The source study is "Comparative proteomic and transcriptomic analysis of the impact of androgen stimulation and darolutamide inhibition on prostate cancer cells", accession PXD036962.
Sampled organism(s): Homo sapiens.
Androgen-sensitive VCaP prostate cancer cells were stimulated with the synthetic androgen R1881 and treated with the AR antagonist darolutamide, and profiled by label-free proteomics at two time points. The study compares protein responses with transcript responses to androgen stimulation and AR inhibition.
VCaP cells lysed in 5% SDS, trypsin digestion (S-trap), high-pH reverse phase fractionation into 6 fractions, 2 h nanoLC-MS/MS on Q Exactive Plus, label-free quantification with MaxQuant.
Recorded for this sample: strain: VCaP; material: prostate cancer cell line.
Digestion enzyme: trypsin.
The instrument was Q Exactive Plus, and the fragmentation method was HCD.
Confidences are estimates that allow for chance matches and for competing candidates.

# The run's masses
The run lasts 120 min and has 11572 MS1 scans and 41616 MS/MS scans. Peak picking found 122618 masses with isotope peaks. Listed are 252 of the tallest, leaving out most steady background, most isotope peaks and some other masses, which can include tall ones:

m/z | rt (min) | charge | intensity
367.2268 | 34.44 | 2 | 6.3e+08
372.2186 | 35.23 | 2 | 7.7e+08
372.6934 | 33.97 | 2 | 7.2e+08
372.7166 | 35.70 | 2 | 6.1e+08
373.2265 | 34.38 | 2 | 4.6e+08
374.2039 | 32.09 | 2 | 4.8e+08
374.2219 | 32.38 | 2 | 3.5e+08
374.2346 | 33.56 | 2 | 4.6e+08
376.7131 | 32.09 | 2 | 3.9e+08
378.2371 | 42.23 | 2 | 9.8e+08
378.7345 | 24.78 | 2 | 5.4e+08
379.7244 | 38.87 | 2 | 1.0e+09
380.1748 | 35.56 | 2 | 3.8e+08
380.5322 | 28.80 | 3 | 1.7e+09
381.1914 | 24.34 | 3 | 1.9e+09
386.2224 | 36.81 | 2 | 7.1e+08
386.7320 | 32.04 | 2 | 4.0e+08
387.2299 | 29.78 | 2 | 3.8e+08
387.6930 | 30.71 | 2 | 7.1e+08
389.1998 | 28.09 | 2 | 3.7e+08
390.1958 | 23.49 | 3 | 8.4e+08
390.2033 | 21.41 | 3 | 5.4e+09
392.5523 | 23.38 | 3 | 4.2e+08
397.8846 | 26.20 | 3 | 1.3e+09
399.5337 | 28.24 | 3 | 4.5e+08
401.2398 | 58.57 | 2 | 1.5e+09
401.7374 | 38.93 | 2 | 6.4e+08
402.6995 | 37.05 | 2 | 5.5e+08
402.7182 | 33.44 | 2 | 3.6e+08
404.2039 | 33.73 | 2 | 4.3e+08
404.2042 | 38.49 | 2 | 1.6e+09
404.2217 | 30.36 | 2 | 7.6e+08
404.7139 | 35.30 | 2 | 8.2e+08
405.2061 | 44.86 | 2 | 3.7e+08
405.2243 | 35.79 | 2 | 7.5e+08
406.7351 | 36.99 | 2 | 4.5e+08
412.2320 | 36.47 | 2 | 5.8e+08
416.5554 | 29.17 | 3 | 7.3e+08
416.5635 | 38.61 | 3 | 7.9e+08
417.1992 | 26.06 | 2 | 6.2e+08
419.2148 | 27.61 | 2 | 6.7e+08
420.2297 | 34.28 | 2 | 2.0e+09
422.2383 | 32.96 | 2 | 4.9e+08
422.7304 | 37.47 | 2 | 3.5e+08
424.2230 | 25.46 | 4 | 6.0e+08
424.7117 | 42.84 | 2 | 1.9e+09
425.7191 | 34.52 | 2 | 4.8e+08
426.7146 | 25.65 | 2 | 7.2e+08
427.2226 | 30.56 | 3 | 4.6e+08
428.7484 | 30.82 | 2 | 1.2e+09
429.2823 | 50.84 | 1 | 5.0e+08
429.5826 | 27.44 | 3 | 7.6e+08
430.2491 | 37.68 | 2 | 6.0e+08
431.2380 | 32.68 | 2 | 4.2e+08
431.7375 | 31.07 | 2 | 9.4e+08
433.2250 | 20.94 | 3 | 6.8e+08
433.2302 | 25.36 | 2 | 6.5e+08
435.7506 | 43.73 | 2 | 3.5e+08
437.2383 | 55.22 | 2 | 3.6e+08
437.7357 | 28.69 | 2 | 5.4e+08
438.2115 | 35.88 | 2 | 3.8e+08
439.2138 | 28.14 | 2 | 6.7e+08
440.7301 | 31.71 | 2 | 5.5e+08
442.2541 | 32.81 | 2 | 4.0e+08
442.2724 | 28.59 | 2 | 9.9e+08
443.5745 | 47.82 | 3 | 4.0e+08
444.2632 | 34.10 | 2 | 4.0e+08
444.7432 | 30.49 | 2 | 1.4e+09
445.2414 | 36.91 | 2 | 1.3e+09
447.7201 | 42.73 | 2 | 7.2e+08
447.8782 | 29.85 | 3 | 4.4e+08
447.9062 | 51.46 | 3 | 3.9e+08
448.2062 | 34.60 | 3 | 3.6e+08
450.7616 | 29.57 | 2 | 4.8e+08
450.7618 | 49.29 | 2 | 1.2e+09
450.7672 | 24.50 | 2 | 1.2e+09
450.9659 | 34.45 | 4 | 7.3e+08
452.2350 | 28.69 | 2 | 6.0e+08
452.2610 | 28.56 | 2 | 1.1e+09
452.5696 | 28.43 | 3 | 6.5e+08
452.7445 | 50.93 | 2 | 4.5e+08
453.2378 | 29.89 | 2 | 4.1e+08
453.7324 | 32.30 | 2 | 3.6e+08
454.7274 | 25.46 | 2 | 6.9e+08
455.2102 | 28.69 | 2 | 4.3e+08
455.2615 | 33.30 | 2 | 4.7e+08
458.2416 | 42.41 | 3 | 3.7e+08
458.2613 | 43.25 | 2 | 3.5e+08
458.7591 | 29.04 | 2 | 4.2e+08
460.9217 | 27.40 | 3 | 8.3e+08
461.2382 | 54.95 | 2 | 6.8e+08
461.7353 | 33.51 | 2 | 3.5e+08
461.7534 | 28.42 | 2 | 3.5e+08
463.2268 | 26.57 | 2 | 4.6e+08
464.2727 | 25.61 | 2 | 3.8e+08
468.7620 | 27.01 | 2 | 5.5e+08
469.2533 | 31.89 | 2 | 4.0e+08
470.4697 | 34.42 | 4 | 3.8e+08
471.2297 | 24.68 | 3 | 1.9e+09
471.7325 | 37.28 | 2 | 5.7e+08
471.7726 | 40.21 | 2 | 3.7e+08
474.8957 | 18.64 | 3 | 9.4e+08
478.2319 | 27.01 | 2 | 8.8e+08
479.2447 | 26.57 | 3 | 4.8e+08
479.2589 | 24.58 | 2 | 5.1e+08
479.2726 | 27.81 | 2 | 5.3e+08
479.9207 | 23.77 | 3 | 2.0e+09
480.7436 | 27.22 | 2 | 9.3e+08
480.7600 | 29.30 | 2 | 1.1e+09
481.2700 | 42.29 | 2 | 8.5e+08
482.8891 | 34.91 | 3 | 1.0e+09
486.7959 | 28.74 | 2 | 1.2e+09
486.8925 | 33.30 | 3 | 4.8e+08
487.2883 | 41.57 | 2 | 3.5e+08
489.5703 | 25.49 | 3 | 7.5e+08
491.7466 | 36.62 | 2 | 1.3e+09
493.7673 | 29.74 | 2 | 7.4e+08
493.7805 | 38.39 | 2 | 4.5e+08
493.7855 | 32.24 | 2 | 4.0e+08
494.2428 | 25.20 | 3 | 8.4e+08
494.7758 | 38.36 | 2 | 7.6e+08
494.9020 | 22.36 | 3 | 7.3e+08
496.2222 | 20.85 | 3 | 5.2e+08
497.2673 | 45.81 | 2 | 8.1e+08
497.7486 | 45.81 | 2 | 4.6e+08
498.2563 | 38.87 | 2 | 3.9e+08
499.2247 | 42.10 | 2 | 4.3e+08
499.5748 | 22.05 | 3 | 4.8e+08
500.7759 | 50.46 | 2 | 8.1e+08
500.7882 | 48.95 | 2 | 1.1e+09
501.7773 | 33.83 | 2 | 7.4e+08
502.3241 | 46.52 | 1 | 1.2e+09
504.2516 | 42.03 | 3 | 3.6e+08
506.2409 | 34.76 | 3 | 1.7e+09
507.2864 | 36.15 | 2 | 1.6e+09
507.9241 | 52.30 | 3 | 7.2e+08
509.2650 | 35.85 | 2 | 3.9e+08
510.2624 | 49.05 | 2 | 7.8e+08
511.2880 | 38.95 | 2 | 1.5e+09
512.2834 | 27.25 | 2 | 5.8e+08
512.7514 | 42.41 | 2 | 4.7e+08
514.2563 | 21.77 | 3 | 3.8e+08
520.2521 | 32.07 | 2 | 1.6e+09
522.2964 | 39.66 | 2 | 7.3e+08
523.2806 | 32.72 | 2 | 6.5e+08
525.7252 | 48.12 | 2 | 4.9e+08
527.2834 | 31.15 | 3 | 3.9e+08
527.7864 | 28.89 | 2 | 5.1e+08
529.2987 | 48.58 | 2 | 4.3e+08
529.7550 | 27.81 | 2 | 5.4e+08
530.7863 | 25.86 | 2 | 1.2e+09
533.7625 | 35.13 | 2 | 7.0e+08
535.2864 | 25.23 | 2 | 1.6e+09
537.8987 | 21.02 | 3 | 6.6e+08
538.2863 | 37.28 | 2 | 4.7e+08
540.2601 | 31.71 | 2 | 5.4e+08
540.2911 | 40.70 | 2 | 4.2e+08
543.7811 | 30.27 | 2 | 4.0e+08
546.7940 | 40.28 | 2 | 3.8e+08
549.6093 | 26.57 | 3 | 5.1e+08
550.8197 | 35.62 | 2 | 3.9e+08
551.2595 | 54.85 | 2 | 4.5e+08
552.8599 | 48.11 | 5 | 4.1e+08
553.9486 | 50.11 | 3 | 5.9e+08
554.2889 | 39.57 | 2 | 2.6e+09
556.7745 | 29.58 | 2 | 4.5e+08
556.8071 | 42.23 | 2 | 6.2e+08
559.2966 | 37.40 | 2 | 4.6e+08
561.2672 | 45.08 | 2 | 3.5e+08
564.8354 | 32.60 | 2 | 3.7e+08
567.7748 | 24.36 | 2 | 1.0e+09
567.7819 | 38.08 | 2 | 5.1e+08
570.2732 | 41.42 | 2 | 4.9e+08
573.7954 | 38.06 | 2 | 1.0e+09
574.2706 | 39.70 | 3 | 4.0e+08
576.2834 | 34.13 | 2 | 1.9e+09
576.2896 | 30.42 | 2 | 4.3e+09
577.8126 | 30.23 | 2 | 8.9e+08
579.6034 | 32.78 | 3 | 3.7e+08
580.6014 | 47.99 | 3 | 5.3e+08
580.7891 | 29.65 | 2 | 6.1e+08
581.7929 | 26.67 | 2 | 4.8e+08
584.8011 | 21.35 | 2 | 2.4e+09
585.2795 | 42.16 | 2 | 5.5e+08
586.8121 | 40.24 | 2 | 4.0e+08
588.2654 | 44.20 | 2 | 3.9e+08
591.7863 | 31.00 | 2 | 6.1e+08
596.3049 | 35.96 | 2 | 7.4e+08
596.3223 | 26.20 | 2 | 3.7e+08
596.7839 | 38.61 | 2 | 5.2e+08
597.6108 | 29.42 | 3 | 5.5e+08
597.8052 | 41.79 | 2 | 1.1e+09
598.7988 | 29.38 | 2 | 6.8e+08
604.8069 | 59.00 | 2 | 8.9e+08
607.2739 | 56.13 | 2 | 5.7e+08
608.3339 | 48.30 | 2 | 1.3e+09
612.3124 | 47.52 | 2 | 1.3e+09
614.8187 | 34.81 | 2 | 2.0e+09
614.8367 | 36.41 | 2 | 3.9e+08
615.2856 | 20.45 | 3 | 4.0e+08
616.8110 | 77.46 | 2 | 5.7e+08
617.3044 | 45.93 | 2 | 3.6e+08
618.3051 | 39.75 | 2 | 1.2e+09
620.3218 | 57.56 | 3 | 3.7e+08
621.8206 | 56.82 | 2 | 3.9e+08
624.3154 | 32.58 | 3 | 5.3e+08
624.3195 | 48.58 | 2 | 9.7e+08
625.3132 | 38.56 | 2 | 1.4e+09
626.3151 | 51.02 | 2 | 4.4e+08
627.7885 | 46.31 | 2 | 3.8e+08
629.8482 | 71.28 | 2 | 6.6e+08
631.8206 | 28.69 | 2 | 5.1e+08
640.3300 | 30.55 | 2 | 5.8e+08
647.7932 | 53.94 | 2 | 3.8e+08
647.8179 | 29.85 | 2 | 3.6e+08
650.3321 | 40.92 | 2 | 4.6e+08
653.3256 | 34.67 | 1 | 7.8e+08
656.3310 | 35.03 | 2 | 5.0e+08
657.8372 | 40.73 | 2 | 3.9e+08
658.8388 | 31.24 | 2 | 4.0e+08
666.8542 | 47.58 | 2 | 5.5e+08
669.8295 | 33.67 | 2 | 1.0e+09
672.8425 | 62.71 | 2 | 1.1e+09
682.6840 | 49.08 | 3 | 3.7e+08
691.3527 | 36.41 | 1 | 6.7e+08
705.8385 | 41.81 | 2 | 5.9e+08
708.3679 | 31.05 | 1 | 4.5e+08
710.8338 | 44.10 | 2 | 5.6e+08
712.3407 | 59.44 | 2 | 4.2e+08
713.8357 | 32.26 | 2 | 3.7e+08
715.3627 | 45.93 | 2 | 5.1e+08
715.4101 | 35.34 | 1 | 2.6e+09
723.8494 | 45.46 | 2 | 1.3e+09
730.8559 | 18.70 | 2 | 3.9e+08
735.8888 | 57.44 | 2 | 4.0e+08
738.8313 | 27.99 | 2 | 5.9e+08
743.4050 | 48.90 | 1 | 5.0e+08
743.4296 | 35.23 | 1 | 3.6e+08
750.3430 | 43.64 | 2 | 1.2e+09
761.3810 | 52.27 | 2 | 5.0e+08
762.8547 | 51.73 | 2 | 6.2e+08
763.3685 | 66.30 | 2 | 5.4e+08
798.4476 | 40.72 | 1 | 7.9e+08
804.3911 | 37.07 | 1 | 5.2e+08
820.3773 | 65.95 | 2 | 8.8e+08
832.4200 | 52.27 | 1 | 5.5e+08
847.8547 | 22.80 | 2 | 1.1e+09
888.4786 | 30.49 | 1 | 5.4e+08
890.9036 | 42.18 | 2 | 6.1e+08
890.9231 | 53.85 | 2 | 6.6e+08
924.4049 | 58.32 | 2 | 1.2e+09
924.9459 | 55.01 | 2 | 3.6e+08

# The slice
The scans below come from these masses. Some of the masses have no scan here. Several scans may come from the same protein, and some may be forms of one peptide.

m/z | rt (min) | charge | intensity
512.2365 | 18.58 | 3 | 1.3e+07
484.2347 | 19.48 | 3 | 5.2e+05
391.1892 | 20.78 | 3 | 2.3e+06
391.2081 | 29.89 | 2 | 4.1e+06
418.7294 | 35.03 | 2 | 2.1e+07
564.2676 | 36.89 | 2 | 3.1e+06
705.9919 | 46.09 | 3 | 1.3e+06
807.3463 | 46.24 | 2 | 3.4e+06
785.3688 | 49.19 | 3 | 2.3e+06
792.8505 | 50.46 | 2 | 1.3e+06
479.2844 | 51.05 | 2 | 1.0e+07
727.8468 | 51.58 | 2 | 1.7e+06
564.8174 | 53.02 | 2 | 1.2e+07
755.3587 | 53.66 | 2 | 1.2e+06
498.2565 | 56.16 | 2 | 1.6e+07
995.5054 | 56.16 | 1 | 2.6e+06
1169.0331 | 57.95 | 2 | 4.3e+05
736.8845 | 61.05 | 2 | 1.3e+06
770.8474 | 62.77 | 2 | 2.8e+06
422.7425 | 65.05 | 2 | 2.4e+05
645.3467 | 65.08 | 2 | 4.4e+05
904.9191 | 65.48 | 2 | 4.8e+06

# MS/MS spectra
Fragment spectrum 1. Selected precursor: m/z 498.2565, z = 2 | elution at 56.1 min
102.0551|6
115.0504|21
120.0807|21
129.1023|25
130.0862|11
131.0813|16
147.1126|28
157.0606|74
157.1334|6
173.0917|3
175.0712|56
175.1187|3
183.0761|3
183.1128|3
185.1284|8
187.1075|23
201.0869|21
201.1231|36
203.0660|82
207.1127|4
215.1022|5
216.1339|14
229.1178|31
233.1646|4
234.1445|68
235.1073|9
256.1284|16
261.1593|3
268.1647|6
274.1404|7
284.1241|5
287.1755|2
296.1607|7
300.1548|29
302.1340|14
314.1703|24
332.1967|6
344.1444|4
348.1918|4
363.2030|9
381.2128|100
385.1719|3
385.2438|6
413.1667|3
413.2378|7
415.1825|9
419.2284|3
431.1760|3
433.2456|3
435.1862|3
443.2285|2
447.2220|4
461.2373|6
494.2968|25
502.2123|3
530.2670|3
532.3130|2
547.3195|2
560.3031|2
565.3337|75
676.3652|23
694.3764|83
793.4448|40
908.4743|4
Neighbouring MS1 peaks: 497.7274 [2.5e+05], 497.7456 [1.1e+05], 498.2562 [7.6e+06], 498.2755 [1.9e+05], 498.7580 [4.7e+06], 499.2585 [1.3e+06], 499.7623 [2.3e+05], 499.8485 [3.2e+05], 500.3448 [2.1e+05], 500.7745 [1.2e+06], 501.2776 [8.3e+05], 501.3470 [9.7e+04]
Leading candidate: SDVEAIFSK
Certainty: very strong
Next best: n/a
Ion assignments:
  147.11 y1
  234.14 y2
  381.21 y3
  494.30 y4
  565.33 y5
  694.38 y6
  793.44 y7
  908.47 y8
  203.07 b2
  302.13 b3
  431.18 b4
  502.21 b5
  129.10 y1-H2O
  130.09 y1-NH3
  216.13 y2-H2O
  363.20 y3-H2O
  547.32 y5-H2O
  676.37 y6-H2O
  284.12 b3-H2O
  413.17 b4-H2O
  175.07 a2
  274.14 a3
  157.13 internal AI-CO
  173.09 internal EA-CO
  183.08 internal EA-H2O
  185.13 internal AI
  187.11 internal DV-CO
  201.09 internal EA
  201.12 internal VE-CO
  207.11 internal FS-CO
  215.10 internal DV
  229.12 internal VE
  233.16 internal IF-CO
  235.11 internal FS
  261.16 internal IF
  296.16 internal EAI-H2O
  300.15 internal VEA
  314.17 internal EAI
  332.20 internal AIF
  344.14 internal DVE
  348.19 internal IFS
  413.24 internal VEAI
  415.18 internal DVEA
  419.23 internal AIFS
  461.24 internal EAIF
  102.06 imm E
  120.08 imm F

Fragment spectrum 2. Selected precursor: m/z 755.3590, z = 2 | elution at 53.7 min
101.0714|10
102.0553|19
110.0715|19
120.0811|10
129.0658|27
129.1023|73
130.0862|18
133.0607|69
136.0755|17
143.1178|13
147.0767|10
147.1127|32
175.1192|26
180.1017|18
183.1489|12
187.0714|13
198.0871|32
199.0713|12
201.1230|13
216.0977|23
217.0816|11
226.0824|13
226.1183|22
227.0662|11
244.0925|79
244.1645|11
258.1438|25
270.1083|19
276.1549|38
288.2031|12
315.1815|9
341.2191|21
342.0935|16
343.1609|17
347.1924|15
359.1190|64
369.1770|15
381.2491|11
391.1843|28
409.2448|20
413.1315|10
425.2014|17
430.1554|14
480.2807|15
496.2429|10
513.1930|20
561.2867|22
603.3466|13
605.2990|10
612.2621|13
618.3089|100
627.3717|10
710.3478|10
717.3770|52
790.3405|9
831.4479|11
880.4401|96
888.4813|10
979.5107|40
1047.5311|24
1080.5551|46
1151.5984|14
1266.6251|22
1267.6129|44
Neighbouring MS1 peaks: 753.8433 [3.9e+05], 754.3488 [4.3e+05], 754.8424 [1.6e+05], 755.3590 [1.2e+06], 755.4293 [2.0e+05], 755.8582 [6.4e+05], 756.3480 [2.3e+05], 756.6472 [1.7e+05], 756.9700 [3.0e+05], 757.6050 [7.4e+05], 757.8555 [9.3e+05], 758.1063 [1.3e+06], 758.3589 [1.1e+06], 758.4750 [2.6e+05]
Leading candidate: N[Deamidated]QDATVYVGGLDEK
Certainty: moderate
Next best: NQ[Deamidated]DATVYVGGLDEK, very weak
Same sequence; the site is what is uncertain.
Ion assignments (best match):
  147.11 y1
  276.15 y2
  391.18 y3
  561.29 y5
  618.31 y6
  717.38 y7
  880.44 y8
  979.51 y9
  1080.56 y10
  1151.60 y11
  1266.63 y12
  244.09 b2
  359.12 b3
  430.16 b4
  129.10 y1-H2O
  130.09 y1-NH3
  258.14 y2-H2O
  226.08 b2-H2O
  227.07 b2-NH3
  342.09 b3-NH3
  413.13 b4-NH3
  513.19 b5-H2O
  612.26 b6-H2O
  216.10 a2
  187.07 internal DA
  201.12 internal TV
  343.16 internal GGLD
  101.07 imm Q
  102.06 imm E
  136.08 imm Y

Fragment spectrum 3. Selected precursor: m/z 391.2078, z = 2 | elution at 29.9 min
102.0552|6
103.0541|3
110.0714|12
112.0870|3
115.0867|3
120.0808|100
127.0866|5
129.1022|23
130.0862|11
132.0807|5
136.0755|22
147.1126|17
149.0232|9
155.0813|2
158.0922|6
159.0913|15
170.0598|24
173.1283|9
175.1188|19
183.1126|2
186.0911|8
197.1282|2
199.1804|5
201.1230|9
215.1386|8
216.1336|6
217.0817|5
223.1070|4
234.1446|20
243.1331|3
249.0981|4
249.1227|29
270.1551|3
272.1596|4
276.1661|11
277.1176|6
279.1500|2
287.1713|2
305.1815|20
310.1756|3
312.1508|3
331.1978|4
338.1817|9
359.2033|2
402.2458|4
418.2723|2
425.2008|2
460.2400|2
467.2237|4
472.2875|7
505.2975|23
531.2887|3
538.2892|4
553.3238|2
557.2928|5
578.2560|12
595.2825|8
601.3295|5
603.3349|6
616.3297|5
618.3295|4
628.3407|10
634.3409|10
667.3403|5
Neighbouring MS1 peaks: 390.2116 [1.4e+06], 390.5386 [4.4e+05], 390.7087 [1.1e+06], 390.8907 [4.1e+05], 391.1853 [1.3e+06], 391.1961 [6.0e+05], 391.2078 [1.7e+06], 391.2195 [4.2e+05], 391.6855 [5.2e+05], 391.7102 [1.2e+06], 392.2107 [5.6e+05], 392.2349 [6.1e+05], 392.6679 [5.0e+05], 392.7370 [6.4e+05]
Leading candidate: FESIASK
Certainty: very strong
Next best: n/a
Ion assignments:
  147.11 y1
  234.14 y2
  305.18 y3
  505.30 y5
  634.34 y6
  277.12 b2
  129.10 y1-H2O
  130.09 y1-NH3
  216.13 y2-H2O
  287.17 y3-H2O
  201.12 y4-NH3²⁺
  616.33 y6-H2O
  249.12 a2
  217.08 internal ES
  272.16 internal SIA
  102.06 imm E
  120.08 imm F

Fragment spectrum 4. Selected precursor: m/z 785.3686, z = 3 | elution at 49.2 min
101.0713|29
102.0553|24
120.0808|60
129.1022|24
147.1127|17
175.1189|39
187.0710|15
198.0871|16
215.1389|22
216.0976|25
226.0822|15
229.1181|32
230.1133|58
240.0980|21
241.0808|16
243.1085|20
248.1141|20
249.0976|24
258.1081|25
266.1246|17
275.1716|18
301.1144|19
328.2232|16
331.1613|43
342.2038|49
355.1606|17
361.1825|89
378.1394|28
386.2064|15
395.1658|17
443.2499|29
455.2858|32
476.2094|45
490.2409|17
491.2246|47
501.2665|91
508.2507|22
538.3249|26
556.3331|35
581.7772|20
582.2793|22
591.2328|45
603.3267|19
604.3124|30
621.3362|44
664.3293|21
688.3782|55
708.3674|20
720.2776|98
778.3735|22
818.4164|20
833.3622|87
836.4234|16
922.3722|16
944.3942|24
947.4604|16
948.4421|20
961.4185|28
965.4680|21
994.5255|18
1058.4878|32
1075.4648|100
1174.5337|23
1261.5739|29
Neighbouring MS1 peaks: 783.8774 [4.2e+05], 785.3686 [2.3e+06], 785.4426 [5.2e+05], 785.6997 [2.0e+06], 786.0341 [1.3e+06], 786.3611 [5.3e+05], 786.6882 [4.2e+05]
Leading candidate: QHELLSQEQSVNQLEDDGER
Certainty: very strong
Next best: n/a
Ion assignments:
  175.12 y1
  361.18 y3
  476.21 y4
  591.23 y5
  720.28 y6
  833.36 y7
  961.42 y8
  1075.46 y9
  1174.53 y10
  1261.57 y11
  266.12 b2
  395.17 b3
  198.09 b3²⁺
  508.25 b4
  621.34 b5
  708.37 b6
  836.42 b7
  965.47 b8
  944.39 y8-NH3
  248.11 b2-H2O
  249.10 b2-NH3
  378.14 b3-NH3
  490.24 b4-H2O
  491.22 b4-NH3
  603.33 b5-H2O
  604.31 b5-NH3
  818.42 b7-H2O
  947.46 b8-H2O
  948.44 b8-NH3
  581.78 b10-H2O²⁺
  101.07 a1
  187.07 internal GE
  216.10 internal SQ
  230.11 internal QE-CO
  240.10 internal QE-H2O
  243.11 internal NQ
  258.11 internal QE
  443.25 internal ELLS
  102.06 imm E
  582.28 b10-H2O²⁺ M+1

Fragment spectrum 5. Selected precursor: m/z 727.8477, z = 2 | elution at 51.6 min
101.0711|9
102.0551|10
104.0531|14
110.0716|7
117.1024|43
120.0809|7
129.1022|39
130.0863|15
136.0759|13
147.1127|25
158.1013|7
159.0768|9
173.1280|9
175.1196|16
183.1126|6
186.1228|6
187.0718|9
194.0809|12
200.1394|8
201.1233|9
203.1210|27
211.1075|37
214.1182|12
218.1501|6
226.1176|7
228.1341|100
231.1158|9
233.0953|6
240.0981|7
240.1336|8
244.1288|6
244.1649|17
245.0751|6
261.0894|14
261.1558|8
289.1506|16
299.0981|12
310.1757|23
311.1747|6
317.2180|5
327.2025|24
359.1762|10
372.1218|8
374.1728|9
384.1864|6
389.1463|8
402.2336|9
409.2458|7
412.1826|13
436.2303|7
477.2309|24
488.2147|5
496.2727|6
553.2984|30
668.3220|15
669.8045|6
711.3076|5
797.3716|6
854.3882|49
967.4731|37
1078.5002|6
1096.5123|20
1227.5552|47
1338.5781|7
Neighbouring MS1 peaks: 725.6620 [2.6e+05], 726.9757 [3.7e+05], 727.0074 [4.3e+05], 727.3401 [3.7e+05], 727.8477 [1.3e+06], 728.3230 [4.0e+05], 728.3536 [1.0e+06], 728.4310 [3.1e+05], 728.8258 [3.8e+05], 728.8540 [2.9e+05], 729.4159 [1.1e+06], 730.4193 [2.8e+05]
Leading candidate: VQMELGEDGSVYK
Certainty: very strong
Next best: n/a
Ion assignments:
  147.11 y1
  310.18 y2
  409.25 y3
  496.27 y4
  553.30 y5
  668.32 y6
  797.37 y7
  854.39 y8
  967.47 y9
  1096.51 y10
  1227.56 y11
  228.13 b2
  359.18 b3
  488.21 b4
  129.10 y1-H2O
  130.09 y1-NH3
  1078.50 y10-H2O
  1338.58 y12-NH3
  669.80 y12-NH3²⁺
  211.11 b2-NH3
  200.14 a2
  159.08 internal GE-CO
  187.07 internal GE
  226.12 internal GSV-H2O
  233.10 internal ME-CO
  244.13 internal GSV
  245.08 internal ED
  261.09 internal ME
  374.17 internal MEL
  389.15 internal QME
  101.07 imm Q
  102.06 imm E
  104.05 imm M
  136.08 imm Y

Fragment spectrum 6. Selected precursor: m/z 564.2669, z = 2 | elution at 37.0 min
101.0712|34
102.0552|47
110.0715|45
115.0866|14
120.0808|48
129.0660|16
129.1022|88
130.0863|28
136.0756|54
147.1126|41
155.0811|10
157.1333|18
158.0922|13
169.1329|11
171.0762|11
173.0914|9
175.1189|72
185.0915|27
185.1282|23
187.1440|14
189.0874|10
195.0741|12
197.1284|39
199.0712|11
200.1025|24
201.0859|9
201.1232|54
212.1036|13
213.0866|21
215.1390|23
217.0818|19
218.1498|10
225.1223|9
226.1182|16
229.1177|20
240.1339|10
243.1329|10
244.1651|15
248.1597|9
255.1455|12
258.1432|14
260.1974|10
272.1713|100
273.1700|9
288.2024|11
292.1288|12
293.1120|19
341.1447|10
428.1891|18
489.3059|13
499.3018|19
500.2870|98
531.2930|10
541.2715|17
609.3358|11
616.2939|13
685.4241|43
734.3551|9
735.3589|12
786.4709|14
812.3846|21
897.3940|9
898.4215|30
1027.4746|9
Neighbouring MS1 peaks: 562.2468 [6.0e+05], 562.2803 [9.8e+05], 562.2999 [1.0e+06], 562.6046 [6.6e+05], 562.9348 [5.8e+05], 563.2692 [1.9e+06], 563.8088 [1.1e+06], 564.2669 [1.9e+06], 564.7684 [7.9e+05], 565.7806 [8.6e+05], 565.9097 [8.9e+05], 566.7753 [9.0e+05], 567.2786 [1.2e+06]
Leading candidate: TQC[Carbamidomethyl]HSLEPR
Certainty: weak
Next best: n/a
Ion assignments:
  175.12 y1
  272.17 y2
  898.42 y7
  158.09 y1-NH3
  255.15 y2-NH3
  212.10 b2-H2O
  213.09 b2-NH3
  101.07 imm Q
  102.06 imm E
  110.07 imm H

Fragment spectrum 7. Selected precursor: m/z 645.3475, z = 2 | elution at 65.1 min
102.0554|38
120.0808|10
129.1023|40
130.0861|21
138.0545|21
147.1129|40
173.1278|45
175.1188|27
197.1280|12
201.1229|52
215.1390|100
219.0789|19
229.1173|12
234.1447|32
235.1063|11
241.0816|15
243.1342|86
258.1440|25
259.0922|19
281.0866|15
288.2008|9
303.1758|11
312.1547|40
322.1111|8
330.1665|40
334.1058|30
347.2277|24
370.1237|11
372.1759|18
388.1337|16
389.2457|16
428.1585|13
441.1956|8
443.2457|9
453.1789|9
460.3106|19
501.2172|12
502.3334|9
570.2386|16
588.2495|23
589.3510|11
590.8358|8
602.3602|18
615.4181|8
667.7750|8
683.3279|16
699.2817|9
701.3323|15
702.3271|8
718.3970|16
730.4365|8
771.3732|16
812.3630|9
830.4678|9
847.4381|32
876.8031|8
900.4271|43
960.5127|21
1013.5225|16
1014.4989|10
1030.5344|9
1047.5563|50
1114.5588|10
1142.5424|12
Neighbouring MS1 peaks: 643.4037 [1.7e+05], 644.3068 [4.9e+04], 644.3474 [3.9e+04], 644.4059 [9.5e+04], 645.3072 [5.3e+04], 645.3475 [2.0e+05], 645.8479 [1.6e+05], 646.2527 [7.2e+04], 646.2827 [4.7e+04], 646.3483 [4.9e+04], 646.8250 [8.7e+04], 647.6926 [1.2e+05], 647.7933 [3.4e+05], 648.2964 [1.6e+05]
Leading candidate: IESLEEEIISK
Certainty: very strong
Next best: n/a
Ion assignments:
  147.11 y1
  234.14 y2
  347.23 y3
  460.31 y4
  589.35 y5
  718.40 y6
  847.44 y7
  960.51 y8
  1047.56 y9
  243.13 b2
  330.17 b3
  443.25 b4
  701.33 b6
  129.10 y1-H2O
  130.09 y1-NH3
  1030.53 y9-NH3
  312.15 b3-H2O
  683.33 b6-H2O
  812.36 b7-H2O
  215.14 a2
  173.13 internal SL-CO
  201.12 internal SL
  241.08 internal EE-H2O
  259.09 internal EE
  370.12 internal EEE-H2O
  372.18 internal LEE
  388.13 internal EEE
  501.22 internal LEEE
  102.06 imm E

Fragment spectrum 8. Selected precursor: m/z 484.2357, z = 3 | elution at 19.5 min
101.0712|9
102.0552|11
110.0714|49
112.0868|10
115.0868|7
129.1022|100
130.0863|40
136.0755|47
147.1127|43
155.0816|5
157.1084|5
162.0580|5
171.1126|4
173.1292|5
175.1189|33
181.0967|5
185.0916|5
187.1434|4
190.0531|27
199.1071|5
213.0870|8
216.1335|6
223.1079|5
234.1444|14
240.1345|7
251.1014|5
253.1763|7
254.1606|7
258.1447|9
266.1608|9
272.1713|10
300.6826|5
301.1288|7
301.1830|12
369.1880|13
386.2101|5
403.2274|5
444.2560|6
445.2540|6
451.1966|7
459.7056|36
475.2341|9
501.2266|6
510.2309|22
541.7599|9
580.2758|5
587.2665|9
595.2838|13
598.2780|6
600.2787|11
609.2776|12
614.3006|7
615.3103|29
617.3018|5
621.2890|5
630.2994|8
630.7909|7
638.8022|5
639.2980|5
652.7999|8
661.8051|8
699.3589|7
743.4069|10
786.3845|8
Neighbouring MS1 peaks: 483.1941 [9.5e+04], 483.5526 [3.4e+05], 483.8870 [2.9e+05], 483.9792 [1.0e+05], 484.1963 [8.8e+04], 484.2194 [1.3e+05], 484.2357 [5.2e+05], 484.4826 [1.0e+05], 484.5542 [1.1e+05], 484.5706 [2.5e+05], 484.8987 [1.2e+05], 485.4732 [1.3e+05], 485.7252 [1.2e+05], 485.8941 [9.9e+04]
Leading candidate: RPDDRYDTPTSK
Certainty: very strong
Next best: n/a
Ion assignments:
  147.11 y1
  234.14 y2
  541.76 y9²⁺
  254.16 b2
  369.19 b3
  459.71 b7²⁺
  510.23 b8²⁺
  609.28 b10²⁺
  652.80 b11²⁺
  129.10 y1-H2O
  130.09 y1-NH3
  216.13 y2-H2O
  258.14 y5-H2O²⁺
  451.20 b7-NH3²⁺
  501.23 b8-H2O²⁺
  600.28 b10-H2O²⁺
  112.09 imm R-NH3
  136.08 imm Y

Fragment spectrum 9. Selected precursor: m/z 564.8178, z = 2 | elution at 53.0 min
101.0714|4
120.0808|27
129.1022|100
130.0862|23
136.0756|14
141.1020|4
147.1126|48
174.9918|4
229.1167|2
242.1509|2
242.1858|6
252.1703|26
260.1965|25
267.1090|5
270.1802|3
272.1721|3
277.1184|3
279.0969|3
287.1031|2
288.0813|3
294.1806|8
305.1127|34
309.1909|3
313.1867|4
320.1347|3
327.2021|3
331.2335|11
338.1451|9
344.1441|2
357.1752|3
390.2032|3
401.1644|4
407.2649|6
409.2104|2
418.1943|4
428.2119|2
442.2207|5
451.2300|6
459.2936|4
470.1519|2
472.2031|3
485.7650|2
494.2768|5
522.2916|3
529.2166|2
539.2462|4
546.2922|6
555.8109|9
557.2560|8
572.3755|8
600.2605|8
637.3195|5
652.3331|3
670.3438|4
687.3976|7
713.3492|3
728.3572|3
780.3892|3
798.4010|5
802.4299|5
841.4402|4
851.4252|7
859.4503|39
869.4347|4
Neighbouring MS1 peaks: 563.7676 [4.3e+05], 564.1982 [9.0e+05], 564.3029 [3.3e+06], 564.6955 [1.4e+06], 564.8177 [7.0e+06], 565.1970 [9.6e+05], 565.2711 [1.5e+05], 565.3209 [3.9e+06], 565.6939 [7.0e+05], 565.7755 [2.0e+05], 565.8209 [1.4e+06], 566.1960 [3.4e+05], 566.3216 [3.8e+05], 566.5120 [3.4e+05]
Leading candidate: [Formyl]-LKGDDLQAIK
Certainty: strong
Next best: n/a
Ion assignments:
  147.11 y1
  260.20 y2
  331.23 y3
  459.29 y4
  572.38 y5
  687.40 y6
  802.43 y7
  859.45 y8
  494.28 y9²⁺
  270.18 b2
  327.20 b3
  557.26 b5
  670.34 b6
  798.40 b7
  869.43 b8
  129.10 y1-H2O
  130.09 y1-NH3
  841.44 y8-H2O
  485.77 y9-NH3²⁺
  252.17 b2-H2O
  309.19 b3-H2O
  539.25 b5-H2O
  652.33 b6-H2O
  780.39 b7-H2O
  851.43 b8-H2O
  242.19 a2
  555.81 precursor-H2O²⁺
  229.12 internal DL
  242.15 internal LQ
  288.08 internal GDD
  313.19 internal LQA
  344.14 internal DDL
  357.18 internal DLQ
  401.16 internal GDDL
  428.21 internal DLQA
  472.20 internal DDLQ
  101.07 imm Q

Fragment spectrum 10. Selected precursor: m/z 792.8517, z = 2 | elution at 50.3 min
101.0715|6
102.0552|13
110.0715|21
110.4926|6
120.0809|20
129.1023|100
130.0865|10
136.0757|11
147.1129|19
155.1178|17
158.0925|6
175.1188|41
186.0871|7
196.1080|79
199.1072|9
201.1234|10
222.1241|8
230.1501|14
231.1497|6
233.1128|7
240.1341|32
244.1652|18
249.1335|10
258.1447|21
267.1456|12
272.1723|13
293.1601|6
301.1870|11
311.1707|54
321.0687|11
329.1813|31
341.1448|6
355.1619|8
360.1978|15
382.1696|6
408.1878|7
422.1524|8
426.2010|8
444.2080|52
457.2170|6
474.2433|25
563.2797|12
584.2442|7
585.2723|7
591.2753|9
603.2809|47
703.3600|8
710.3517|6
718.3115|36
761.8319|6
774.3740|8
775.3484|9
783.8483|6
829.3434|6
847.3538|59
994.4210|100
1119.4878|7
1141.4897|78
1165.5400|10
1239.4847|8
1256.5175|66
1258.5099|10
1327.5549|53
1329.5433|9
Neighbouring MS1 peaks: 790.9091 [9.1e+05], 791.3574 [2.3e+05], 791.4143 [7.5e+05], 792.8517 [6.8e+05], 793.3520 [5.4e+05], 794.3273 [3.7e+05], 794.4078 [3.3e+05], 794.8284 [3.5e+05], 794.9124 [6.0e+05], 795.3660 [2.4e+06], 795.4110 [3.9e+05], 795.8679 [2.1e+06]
Leading candidate: [Formyl]-TKADFFEDENGQR
Certainty: strong
Next best: n/a
Ion assignments:
  175.12 y1
  360.20 y3
  474.24 y4
  603.28 y5
  718.31 y6
  847.35 y7
  994.42 y8
  1141.49 y9
  1256.52 y10
  1327.55 y11
  258.14 b2
  329.18 b3
  444.21 b4
  591.28 b5
  158.09 y1-NH3
  457.22 y4-NH3
  585.27 y5-H2O
  829.34 y7-H2O
  1239.48 y10-NH3
  240.13 b2-H2O
  311.17 b3-H2O
  426.20 b4-H2O
  102.06 a1
  230.15 a2
  301.19 a3
  563.28 a5
  783.85 precursor-H2O²⁺
  186.09 internal GQ
  101.07 imm Q
  120.08 imm F

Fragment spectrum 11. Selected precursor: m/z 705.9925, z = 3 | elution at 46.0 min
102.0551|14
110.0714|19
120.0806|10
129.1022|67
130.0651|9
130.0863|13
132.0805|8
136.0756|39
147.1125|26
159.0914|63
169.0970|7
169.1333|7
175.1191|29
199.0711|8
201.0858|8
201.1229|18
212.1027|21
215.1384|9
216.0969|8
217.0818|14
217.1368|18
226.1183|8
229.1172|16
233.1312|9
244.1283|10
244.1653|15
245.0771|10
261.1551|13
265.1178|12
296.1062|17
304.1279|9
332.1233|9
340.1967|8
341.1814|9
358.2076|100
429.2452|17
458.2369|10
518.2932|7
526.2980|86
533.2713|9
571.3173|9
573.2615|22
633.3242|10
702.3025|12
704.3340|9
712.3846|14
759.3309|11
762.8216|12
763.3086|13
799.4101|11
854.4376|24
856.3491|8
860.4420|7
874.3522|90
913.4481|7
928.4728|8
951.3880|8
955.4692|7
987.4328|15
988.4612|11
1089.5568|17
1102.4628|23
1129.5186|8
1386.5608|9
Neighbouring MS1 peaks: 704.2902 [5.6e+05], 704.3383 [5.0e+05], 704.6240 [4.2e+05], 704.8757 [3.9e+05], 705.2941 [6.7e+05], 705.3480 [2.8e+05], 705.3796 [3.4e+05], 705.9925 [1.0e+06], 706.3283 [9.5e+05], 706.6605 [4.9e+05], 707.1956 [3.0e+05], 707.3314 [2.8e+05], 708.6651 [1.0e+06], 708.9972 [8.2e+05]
Leading candidate: TRAEDEGDLDTNSWPAPNK
Certainty: very strong
Next best: n/a
Ion assignments:
  147.11 y1
  261.16 y2
  358.21 y3
  429.25 y4
  526.30 y5
  712.38 y6
  799.41 y7
  913.45 y8
  1129.52 y10
  458.24 b4
  573.26 b5
  702.30 b6
  759.33 b7
  874.35 b8
  987.43 b9
  1102.46 b10
  129.10 y1-H2O
  130.09 y1-NH3
  244.13 y2-NH3
  340.20 y3-H2O
  341.18 y3-NH3
  856.35 b8-H2O
  1386.56 b13-H2O
  169.10 internal PA
  199.07 internal DT-H2O
  201.09 internal AE
  201.12 internal DL-CO
  212.10 internal PN
  216.10 internal TN
  217.08 internal DT
  229.12 internal DL
  245.08 internal ED
  102.06 imm E
  159.09 imm W

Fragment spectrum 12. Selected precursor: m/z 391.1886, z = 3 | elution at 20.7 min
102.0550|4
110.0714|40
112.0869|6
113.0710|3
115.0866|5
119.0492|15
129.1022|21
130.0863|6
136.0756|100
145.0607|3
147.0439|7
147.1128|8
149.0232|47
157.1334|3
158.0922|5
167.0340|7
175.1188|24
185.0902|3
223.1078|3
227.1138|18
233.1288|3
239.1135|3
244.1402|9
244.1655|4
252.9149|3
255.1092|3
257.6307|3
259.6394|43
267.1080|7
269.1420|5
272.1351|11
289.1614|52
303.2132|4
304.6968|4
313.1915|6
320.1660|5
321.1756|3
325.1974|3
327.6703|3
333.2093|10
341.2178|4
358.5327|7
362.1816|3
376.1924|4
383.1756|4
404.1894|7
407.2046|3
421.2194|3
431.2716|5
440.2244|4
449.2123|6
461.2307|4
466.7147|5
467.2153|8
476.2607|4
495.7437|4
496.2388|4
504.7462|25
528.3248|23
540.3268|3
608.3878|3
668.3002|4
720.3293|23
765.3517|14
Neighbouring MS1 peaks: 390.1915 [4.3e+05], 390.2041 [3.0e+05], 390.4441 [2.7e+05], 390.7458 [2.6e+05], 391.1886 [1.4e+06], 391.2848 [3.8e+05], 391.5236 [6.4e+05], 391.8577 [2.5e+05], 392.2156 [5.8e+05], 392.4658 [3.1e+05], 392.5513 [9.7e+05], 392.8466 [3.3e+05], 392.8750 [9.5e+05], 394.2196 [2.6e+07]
Leading candidate: YSRPYTDNR
Certainty: very strong
Next best: n/a
Ion assignments:
  175.12 y1
  289.16 y2
  404.19 y3
  668.30 y5
  765.35 y6
  383.18 y6²⁺
  461.23 y7²⁺
  504.75 y8²⁺
  407.20 b3
  158.09 y1-NH3
  272.14 y2-NH3
  495.74 y8-H2O²⁺
  223.11 a2
  112.09 imm R-NH3
  136.08 imm Y

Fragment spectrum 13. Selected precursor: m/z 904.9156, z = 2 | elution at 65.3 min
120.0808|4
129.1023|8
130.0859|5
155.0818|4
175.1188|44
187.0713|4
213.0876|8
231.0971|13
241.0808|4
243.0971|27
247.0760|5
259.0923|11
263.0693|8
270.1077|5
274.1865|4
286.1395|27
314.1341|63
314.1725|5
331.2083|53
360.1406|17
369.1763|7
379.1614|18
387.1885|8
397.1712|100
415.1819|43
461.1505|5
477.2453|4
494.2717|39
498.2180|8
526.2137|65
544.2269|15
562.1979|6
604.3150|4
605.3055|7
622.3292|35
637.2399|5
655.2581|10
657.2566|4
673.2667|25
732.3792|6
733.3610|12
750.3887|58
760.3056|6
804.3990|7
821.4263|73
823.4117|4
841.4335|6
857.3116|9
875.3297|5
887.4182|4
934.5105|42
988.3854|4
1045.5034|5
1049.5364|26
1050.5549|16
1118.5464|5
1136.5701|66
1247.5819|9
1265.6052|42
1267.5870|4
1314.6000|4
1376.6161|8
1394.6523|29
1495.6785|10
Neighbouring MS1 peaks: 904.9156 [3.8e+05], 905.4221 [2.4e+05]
Leading candidate: [Formyl]-VDATEESDLAQQYGVR
Certainty: strong
Next best: n/a
Ion assignments:
  175.12 y1
  274.19 y2
  331.21 y3
  494.27 y4
  622.33 y5
  750.39 y6
  821.43 y7
  934.51 y8
  1049.54 y9
  1136.57 y10
  1265.61 y11
  1394.65 y12
  243.10 b2
  314.13 b3
  415.18 b4
  544.23 b5
  673.27 b6
  760.31 b7
  875.33 b8
  477.25 y4-NH3
  605.31 y5-NH3
  733.36 y6-NH3
  804.40 y7-NH3
  397.17 b4-H2O
  526.21 b5-H2O
  655.26 b6-H2O
  857.31 b8-H2O
  286.14 a3
  387.19 a4
  187.07 internal DA
  213.09 internal TE-H2O
  231.10 internal TE
  241.08 internal EE-H2O
  259.09 internal EE
  360.14 internal TEE
  461.15 internal EESD

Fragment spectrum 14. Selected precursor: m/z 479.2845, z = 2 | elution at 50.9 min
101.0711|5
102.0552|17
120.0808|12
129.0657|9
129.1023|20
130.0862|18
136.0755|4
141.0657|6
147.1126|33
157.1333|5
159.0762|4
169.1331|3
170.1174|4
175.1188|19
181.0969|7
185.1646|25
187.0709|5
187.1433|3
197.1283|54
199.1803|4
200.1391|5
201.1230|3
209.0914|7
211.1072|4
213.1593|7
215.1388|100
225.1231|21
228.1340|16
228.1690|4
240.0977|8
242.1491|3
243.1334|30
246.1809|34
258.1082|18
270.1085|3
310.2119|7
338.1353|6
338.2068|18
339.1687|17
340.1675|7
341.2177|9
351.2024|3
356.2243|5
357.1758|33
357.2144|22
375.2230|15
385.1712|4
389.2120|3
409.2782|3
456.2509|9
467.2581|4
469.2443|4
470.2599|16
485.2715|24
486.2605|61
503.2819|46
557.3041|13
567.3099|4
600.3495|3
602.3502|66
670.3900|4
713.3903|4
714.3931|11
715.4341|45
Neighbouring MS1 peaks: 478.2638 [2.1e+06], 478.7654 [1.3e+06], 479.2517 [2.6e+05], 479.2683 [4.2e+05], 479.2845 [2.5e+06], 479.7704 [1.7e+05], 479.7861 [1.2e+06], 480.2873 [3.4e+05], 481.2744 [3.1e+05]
Leading candidate: ELLVQEVK
Certainty: very strong
Next best: n/a
Ion assignments:
  147.11 y1
  246.18 y2
  375.22 y3
  503.28 y4
  602.35 y5
  715.43 y6
  243.13 b2
  129.10 y1-H2O
  130.09 y1-NH3
  228.17 y2-H2O
  357.21 y3-H2O
  485.27 y4-H2O
  486.26 y4-NH3
  225.12 b2-H2O
  338.21 b3-H2O
  102.06 a1
  215.14 a2
  185.16 internal LV-CO
  200.14 internal VQ-CO
  213.16 internal LV
  228.13 internal VQ
  240.10 internal QE-H2O
  258.11 internal QE
  341.22 internal LVQ
  101.07 imm Q
Likely co-fragmented peptide: ELNLPVDR (2+), giving y1 175.12, b3 357.18, y3 389.21, b4 470.26, b5 567.31, y6 713.39

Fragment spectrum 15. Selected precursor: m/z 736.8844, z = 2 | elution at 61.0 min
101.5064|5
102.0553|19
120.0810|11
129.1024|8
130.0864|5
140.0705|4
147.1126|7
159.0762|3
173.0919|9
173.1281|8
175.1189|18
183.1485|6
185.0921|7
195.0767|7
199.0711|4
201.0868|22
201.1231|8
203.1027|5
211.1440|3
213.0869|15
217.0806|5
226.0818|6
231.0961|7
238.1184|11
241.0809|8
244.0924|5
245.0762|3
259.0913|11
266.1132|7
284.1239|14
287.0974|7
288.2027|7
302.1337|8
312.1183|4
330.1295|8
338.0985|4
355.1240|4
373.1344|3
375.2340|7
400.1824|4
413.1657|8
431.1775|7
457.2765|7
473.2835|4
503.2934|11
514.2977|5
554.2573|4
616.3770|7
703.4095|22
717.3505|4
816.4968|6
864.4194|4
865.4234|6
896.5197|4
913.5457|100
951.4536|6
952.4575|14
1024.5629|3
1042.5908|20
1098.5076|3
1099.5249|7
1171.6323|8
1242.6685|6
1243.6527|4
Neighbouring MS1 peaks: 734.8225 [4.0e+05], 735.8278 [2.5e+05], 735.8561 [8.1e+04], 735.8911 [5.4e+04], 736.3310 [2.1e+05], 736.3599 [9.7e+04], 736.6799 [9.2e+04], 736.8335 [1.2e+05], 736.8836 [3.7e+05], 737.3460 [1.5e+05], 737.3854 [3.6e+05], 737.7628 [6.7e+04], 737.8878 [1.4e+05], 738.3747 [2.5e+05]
Leading candidate: ETAEEPLSIQSLR
Certainty: very strong
Next best: n/a
Ion assignments:
  175.12 y1
  288.20 y2
  375.23 y3
  503.29 y4
  616.38 y5
  703.41 y6
  816.50 y7
  913.55 y8
  457.28 y8²⁺
  1042.59 y9
  1171.63 y10
  1242.67 y11
  231.10 b2
  302.13 b3
  431.18 b4
  896.52 y8-NH3
  213.09 b2-H2O
  284.12 b3-H2O
  413.17 b4-H2O
  952.46 b9-H2O
  102.06 a1
  203.10 a2
  173.09 internal TA
  173.13 internal LS-CO
  183.15 internal PL-CO
  201.09 internal AE
  201.12 internal LS
  211.14 internal PL
  241.08 internal EE-H2O
  259.09 internal EE
  312.12 internal AEE-H2O
  330.13 internal AEE
Likely co-fragmented peptide: ENEFSFEDNAIR (2+), giving b2 244.09, b3 373.13, y4 473.28, y6 717.35, y7 864.42, y8 951.45

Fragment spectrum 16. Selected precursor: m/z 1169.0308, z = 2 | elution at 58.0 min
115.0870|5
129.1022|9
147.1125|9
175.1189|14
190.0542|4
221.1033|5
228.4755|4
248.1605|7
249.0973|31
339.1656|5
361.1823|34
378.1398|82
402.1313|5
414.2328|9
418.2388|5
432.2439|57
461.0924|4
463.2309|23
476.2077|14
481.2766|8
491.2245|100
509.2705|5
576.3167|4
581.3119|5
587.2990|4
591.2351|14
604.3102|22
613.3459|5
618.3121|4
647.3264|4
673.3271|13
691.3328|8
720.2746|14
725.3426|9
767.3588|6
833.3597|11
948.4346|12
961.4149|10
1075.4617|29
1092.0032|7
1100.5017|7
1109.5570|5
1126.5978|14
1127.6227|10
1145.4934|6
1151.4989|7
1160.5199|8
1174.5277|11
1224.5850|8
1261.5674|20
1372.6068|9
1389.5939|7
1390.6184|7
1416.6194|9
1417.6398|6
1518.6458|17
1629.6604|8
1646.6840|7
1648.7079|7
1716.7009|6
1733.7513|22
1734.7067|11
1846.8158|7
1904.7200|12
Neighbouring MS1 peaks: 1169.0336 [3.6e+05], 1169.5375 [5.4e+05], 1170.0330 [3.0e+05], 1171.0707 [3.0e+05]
Compared with scan 4, this peptide measures about 17.04 Da lighter. Shared peaks include scan 4's y4, y5, y6, y7, y8, y9, y10 and y11. Moved by the same mass: that scan's b4 to 491.22, b5 to 604.31, b6 to 691.33, b8 to 948.43.
Leading candidate: [Gln->pyro-Glu]-QHELLSQEQSVNQLEDDGER
Certainty: very strong
Next best: n/a
Ion assignments:
  175.12 y1
  361.18 y3
  476.21 y4
  591.24 y5
  720.27 y6
  833.36 y7
  961.41 y8
  1075.46 y9
  1174.53 y10
  1261.57 y11
  1518.65 y13
  1733.75 y15
  1846.82 y16
  249.10 b2
  378.14 b3
  491.22 b4
  604.31 b5
  691.33 b6
  948.43 b8
  1372.61 y12-NH3
  1716.70 y15-NH3
  673.33 b6-H2O
  221.10 a2
  463.23 a4
  1160.52 precursor-NH3²⁺

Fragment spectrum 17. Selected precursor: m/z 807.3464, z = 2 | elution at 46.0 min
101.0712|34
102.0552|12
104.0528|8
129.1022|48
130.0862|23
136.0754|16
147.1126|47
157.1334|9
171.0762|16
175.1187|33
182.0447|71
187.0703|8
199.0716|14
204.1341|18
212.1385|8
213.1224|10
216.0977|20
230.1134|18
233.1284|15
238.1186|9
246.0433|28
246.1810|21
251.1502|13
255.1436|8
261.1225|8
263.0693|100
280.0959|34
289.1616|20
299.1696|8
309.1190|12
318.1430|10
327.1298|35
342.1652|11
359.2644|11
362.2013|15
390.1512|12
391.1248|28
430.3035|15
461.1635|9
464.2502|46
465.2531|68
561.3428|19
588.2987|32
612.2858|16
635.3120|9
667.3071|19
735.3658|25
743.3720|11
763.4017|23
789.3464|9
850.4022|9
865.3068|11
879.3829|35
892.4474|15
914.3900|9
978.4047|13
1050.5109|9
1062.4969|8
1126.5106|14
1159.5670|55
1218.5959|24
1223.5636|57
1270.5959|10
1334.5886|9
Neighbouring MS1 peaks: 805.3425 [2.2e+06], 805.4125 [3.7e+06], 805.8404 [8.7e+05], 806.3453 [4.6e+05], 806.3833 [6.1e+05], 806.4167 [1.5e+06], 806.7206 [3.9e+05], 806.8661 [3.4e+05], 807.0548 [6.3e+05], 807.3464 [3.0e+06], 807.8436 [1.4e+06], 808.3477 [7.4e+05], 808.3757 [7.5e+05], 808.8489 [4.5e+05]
Leading candidate: DM[Oxidation]QPSM[Oxidation]ESDMALVK
Certainty: very strong
Next best: n/a
Ion assignments:
  147.11 y1
  246.18 y2
  359.26 y3
  430.30 y4
  561.34 y5
  763.40 y7
  892.45 y8
  1126.51 y10
  1223.56 y11
  612.29 y11²⁺
  263.07 b2
  391.12 b3
  129.10 y1-H2O
  130.09 y1-NH3
  1159.57 y11-CH4SO
  1334.59 y12-NH3
  667.31 y12-H2O²⁺
  199.07 b2-CH4SO
  327.13 b3-CH4SO
  101.07 imm Q
  102.06 imm E
  104.05 imm M

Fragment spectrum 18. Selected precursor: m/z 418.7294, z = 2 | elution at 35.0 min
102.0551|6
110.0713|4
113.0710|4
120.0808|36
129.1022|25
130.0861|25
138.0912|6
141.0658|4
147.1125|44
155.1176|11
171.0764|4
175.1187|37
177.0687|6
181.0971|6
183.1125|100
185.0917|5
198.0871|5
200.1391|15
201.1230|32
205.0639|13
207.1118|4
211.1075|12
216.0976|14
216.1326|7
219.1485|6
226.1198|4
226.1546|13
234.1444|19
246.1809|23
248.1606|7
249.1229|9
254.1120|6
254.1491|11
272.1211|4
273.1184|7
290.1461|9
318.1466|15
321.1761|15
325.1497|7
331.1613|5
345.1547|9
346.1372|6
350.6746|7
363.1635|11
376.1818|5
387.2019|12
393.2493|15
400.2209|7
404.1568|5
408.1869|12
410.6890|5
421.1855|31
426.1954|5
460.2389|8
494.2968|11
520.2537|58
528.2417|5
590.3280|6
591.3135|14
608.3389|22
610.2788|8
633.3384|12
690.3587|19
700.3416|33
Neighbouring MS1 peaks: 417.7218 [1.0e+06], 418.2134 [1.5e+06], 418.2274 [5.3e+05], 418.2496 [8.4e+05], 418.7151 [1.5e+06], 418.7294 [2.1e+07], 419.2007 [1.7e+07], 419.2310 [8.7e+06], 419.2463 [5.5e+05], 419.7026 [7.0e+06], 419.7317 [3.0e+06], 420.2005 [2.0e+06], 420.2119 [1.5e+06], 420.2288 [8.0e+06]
Leading candidate: EVNTFVK
Certainty: strong
Next best: n/a
Ion assignments:
  147.11 y1
  246.18 y2
  393.25 y3
  494.30 y4
  608.34 y5
  129.10 y1-H2O
  130.09 y1-NH3
  590.33 y5-H2O
  591.31 y5-NH3
  211.11 b2-H2O
  325.15 b3-H2O
  426.20 b4-H2O
  102.06 a1
  201.12 a2
  345.15 internal NTF-H2O
  363.16 internal NTF
  120.08 imm F
Likely co-fragmented peptide: M[Oxidation]GLVMDR (2+), giving y1 175.12, b2 205.06, y2 290.15, b3 318.15, y3 421.19, y4 520.25, y5 633.34, y6 690.36

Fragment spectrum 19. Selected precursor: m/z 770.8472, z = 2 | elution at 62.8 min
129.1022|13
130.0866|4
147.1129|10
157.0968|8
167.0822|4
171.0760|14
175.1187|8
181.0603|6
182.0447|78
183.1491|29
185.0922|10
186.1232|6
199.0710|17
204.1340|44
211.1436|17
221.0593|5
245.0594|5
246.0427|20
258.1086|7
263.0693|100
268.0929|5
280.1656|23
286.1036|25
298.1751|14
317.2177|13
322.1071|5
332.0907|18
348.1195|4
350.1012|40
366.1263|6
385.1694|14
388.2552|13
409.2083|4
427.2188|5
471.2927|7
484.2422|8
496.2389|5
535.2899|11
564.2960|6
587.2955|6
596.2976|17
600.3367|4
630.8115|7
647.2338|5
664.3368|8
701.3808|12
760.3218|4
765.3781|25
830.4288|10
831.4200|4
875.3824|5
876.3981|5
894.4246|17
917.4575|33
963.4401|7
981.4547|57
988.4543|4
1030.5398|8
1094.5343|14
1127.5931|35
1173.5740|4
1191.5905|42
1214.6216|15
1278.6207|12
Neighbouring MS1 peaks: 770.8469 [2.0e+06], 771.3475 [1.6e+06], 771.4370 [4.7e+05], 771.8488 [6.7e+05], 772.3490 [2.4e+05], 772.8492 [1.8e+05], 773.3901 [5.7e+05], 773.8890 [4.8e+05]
Leading candidate: DM[Oxidation]SPLSETEM[Oxidation]ALGK
Certainty: very strong
Next best: n/a
Ion assignments:
  147.11 y1
  204.13 y2
  317.22 y3
  388.26 y4
  535.29 y5
  664.34 y6
  765.38 y7
  894.42 y8
  981.45 y9
  1094.53 y10
  1191.59 y11
  596.30 y11²⁺
  1278.62 y12
  263.07 b2
  350.10 b3
  129.10 y1-H2O
  130.09 y1-NH3
  186.12 y2-H2O
  471.29 y5-CH4SO
  600.34 y6-CH4SO
  701.38 y7-CH4SO
  830.43 y8-CH4SO
  917.46 y9-CH4SO
  963.44 y9-H2O
  1030.54 y10-CH4SO
  1127.59 y11-CH4SO
  1173.57 y11-H2O
  564.30 y11-CH4SO²⁺
  587.30 y11-H2O²⁺
  1214.62 y12-CH4SO
  630.81 y12-H2O²⁺
  199.07 b2-CH4SO
  245.06 b2-H2O
  286.10 b3-CH4SO
  332.09 b3-H2O
  496.24 b5-CH4SO
  322.11 a3
  157.10 internal SP-CO
  167.08 internal SP-H2O
  183.15 internal PL-CO
  185.09 internal SP
  211.14 internal PL
  280.17 internal SPL-H2O
  298.18 internal SPL
  348.12 internal EM[Oxidation]A
  427.22 internal PLSE

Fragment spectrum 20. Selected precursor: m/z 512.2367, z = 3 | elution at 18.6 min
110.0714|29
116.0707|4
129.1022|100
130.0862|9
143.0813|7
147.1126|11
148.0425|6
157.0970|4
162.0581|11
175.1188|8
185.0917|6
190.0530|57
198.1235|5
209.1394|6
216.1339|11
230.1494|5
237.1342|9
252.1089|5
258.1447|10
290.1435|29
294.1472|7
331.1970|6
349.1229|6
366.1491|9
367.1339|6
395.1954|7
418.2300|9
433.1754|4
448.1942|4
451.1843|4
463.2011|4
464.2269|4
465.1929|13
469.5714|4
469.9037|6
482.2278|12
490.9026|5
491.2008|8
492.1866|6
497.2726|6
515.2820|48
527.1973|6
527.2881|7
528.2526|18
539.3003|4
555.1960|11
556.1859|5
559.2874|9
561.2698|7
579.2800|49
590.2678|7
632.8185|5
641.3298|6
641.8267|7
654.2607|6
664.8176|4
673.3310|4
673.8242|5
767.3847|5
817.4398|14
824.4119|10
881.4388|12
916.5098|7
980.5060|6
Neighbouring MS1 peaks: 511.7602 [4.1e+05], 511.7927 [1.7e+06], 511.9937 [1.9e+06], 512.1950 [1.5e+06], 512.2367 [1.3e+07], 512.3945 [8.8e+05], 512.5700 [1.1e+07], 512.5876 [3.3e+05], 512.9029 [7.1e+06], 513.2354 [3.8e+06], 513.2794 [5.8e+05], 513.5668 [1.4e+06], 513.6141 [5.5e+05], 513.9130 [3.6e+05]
Leading candidate: [Acetyl]-M[Oxidation]NNHVSSKPSTM[Oxidation]K
Certainty: very strong
Next best: n/a
Ion assignments:
  147.11 y1
  294.15 y2
  395.20 y3
  482.23 y4
  579.28 y5
  290.14 y5²⁺
  881.44 y8
  980.51 y9
  559.29 y10²⁺
  673.33 y12²⁺
  190.05 b1
  555.20 b4
  654.26 b5
  129.10 y1-H2O
  130.09 y1-NH3
  230.15 y2-CH4SO
  331.20 y3-CH4SO
  418.23 y4-CH4SO
  515.28 y5-CH4SO
  561.27 y5-H2O
  258.14 y5-CH4SO²⁺
  817.44 y8-CH4SO
  916.51 y9-CH4SO
  527.29 y10-CH4SO²⁺
  641.33 y12-CH4SO²⁺
  664.82 y12-NH3²⁺
  491.20 b4-CH4SO
  590.27 b5-CH4SO
  162.06 a1
  490.90 precursor-CH4SO³⁺
  157.10 internal PS-CO
  185.09 internal PS
  198.12 internal SK-H2O
  209.14 internal HV-CO
  216.13 internal SK
  237.13 internal HV
  252.11 internal NH
  366.15 internal NNH
  433.18 internal PSTM[Oxidation]
  110.07 imm H
  641.83 y12-CH4SO²⁺ M+1

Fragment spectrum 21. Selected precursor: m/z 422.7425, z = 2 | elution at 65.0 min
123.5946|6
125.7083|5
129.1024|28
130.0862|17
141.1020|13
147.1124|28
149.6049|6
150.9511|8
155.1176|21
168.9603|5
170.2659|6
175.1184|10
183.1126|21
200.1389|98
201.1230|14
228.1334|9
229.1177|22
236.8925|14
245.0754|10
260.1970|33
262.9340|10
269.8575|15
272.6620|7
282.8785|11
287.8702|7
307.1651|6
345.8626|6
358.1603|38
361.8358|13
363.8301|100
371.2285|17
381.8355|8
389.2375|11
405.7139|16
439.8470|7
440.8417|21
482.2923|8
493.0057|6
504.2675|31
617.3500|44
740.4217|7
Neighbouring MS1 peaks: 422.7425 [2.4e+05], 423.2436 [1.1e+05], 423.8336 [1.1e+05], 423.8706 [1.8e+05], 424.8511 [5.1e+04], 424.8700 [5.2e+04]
Leading candidate: NILDELK
Certainty: moderate
Next best: NILDEIK, very weak
Mass alone cannot separate the I and L versions.
Ion assignments (best match):
  147.11 y1
  260.20 y2
  389.24 y3
  504.27 y4
  617.35 y5
  228.13 b2
  129.10 y1-H2O
  130.09 y1-NH3
  371.23 y3-H2O
  200.14 a2
  358.16 internal LDE

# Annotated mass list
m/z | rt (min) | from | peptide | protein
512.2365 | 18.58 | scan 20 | [Acetyl]-M[Oxidation]NNHVSSKPSTM[Oxidation]K | ACSL3
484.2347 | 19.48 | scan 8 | RPDDRYDTPTSK | SETD2
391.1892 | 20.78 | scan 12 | YSRPYTDNR | SETD2
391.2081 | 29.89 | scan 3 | FESIASK | SETD2
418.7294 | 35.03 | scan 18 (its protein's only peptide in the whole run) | EVNTFVK | DGUOK (rests on one peptide)
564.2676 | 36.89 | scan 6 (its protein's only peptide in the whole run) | TQC[Carbamidomethyl]HSLEPR (uncertain) | CFAP65, if the peptide is right (rests on one peptide)
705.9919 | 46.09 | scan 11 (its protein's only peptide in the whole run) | TRAEDEGDLDTNSWPAPNK | SMG8 (rests on one peptide)
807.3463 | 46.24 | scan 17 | DM[Oxidation]QPSM[Oxidation]ESDMALVK | MAP4
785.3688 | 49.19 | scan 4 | QHELLSQEQSVNQLEDDGER | EVPL
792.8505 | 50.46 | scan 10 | [Formyl]-TKADFFEDENGQR | ACSL3
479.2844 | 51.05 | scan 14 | ELLVQEVK | RGL2
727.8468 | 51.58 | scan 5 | VQMELGEDGSVYK | RGL2
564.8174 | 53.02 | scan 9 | [Formyl]-LKGDDLQAIK | HNRNPC (or a close relative)
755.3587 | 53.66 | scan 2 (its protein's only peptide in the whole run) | N[Deamidated]QDATVYVGGLDEK (site uncertain) | SF3B4 (rests on one peptide)
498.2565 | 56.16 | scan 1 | SDVEAIFSK | HNRNPC (or a close relative)
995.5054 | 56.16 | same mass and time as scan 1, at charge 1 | SDVEAIFSK | HNRNPC (or a close relative)
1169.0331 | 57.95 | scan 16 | [Gln->pyro-Glu]-QHELLSQEQSVNQLEDDGER | EVPL
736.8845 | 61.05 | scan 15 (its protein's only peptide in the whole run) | ETAEEPLSIQSLR | BBS1 (rests on one peptide)
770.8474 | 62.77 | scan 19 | DM[Oxidation]SPLSETEM[Oxidation]ALGK | MAP4
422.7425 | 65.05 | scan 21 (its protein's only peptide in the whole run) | NILDELK (I or L uncertain) | ASDURF (or a close relative) (rests on one peptide)
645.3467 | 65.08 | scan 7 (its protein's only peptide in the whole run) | IESLEEEIISK | RAD51B (rests on one peptide)
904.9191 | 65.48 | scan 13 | [Formyl]-VDATEESDLAQQYGVR | P4HB

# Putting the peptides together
- Scans 1 and 9: 2 peptides of Heterogeneous nuclear ribonucleoproteins C1/C2 (HNRNPC, P07910). These scans cover residues 31-39 and 188-197 of its 306 residues. Each could also come from a close relative.
- Scans 3, 8 and 12: 3 peptides of Histone-lysine N-methyltransferase SETD2 (SETD2, Q9BYW2). These scans cover residues 446-454, 1117-1123 and 2094-2105 of its 2564 residues.
- Scans 5 and 14: 2 peptides of Ral guanine nucleotide dissociation stimulator-like 2 (RGL2, O15211). These scans cover residues 399-406 and 654-666 of its 777 residues.
- Scans 10 and 20: 2 peptides of Fatty acid CoA ligase Acsl3 (ACSL3, O95573). These scans cover residues 1-13 and 546-558 of its 720 residues.
- Scans 17 and 19: 2 peptides of Microtubule-associated protein 4 (MAP4, P27816). These scans cover residues 291-304 and 505-518 of its 1152 residues.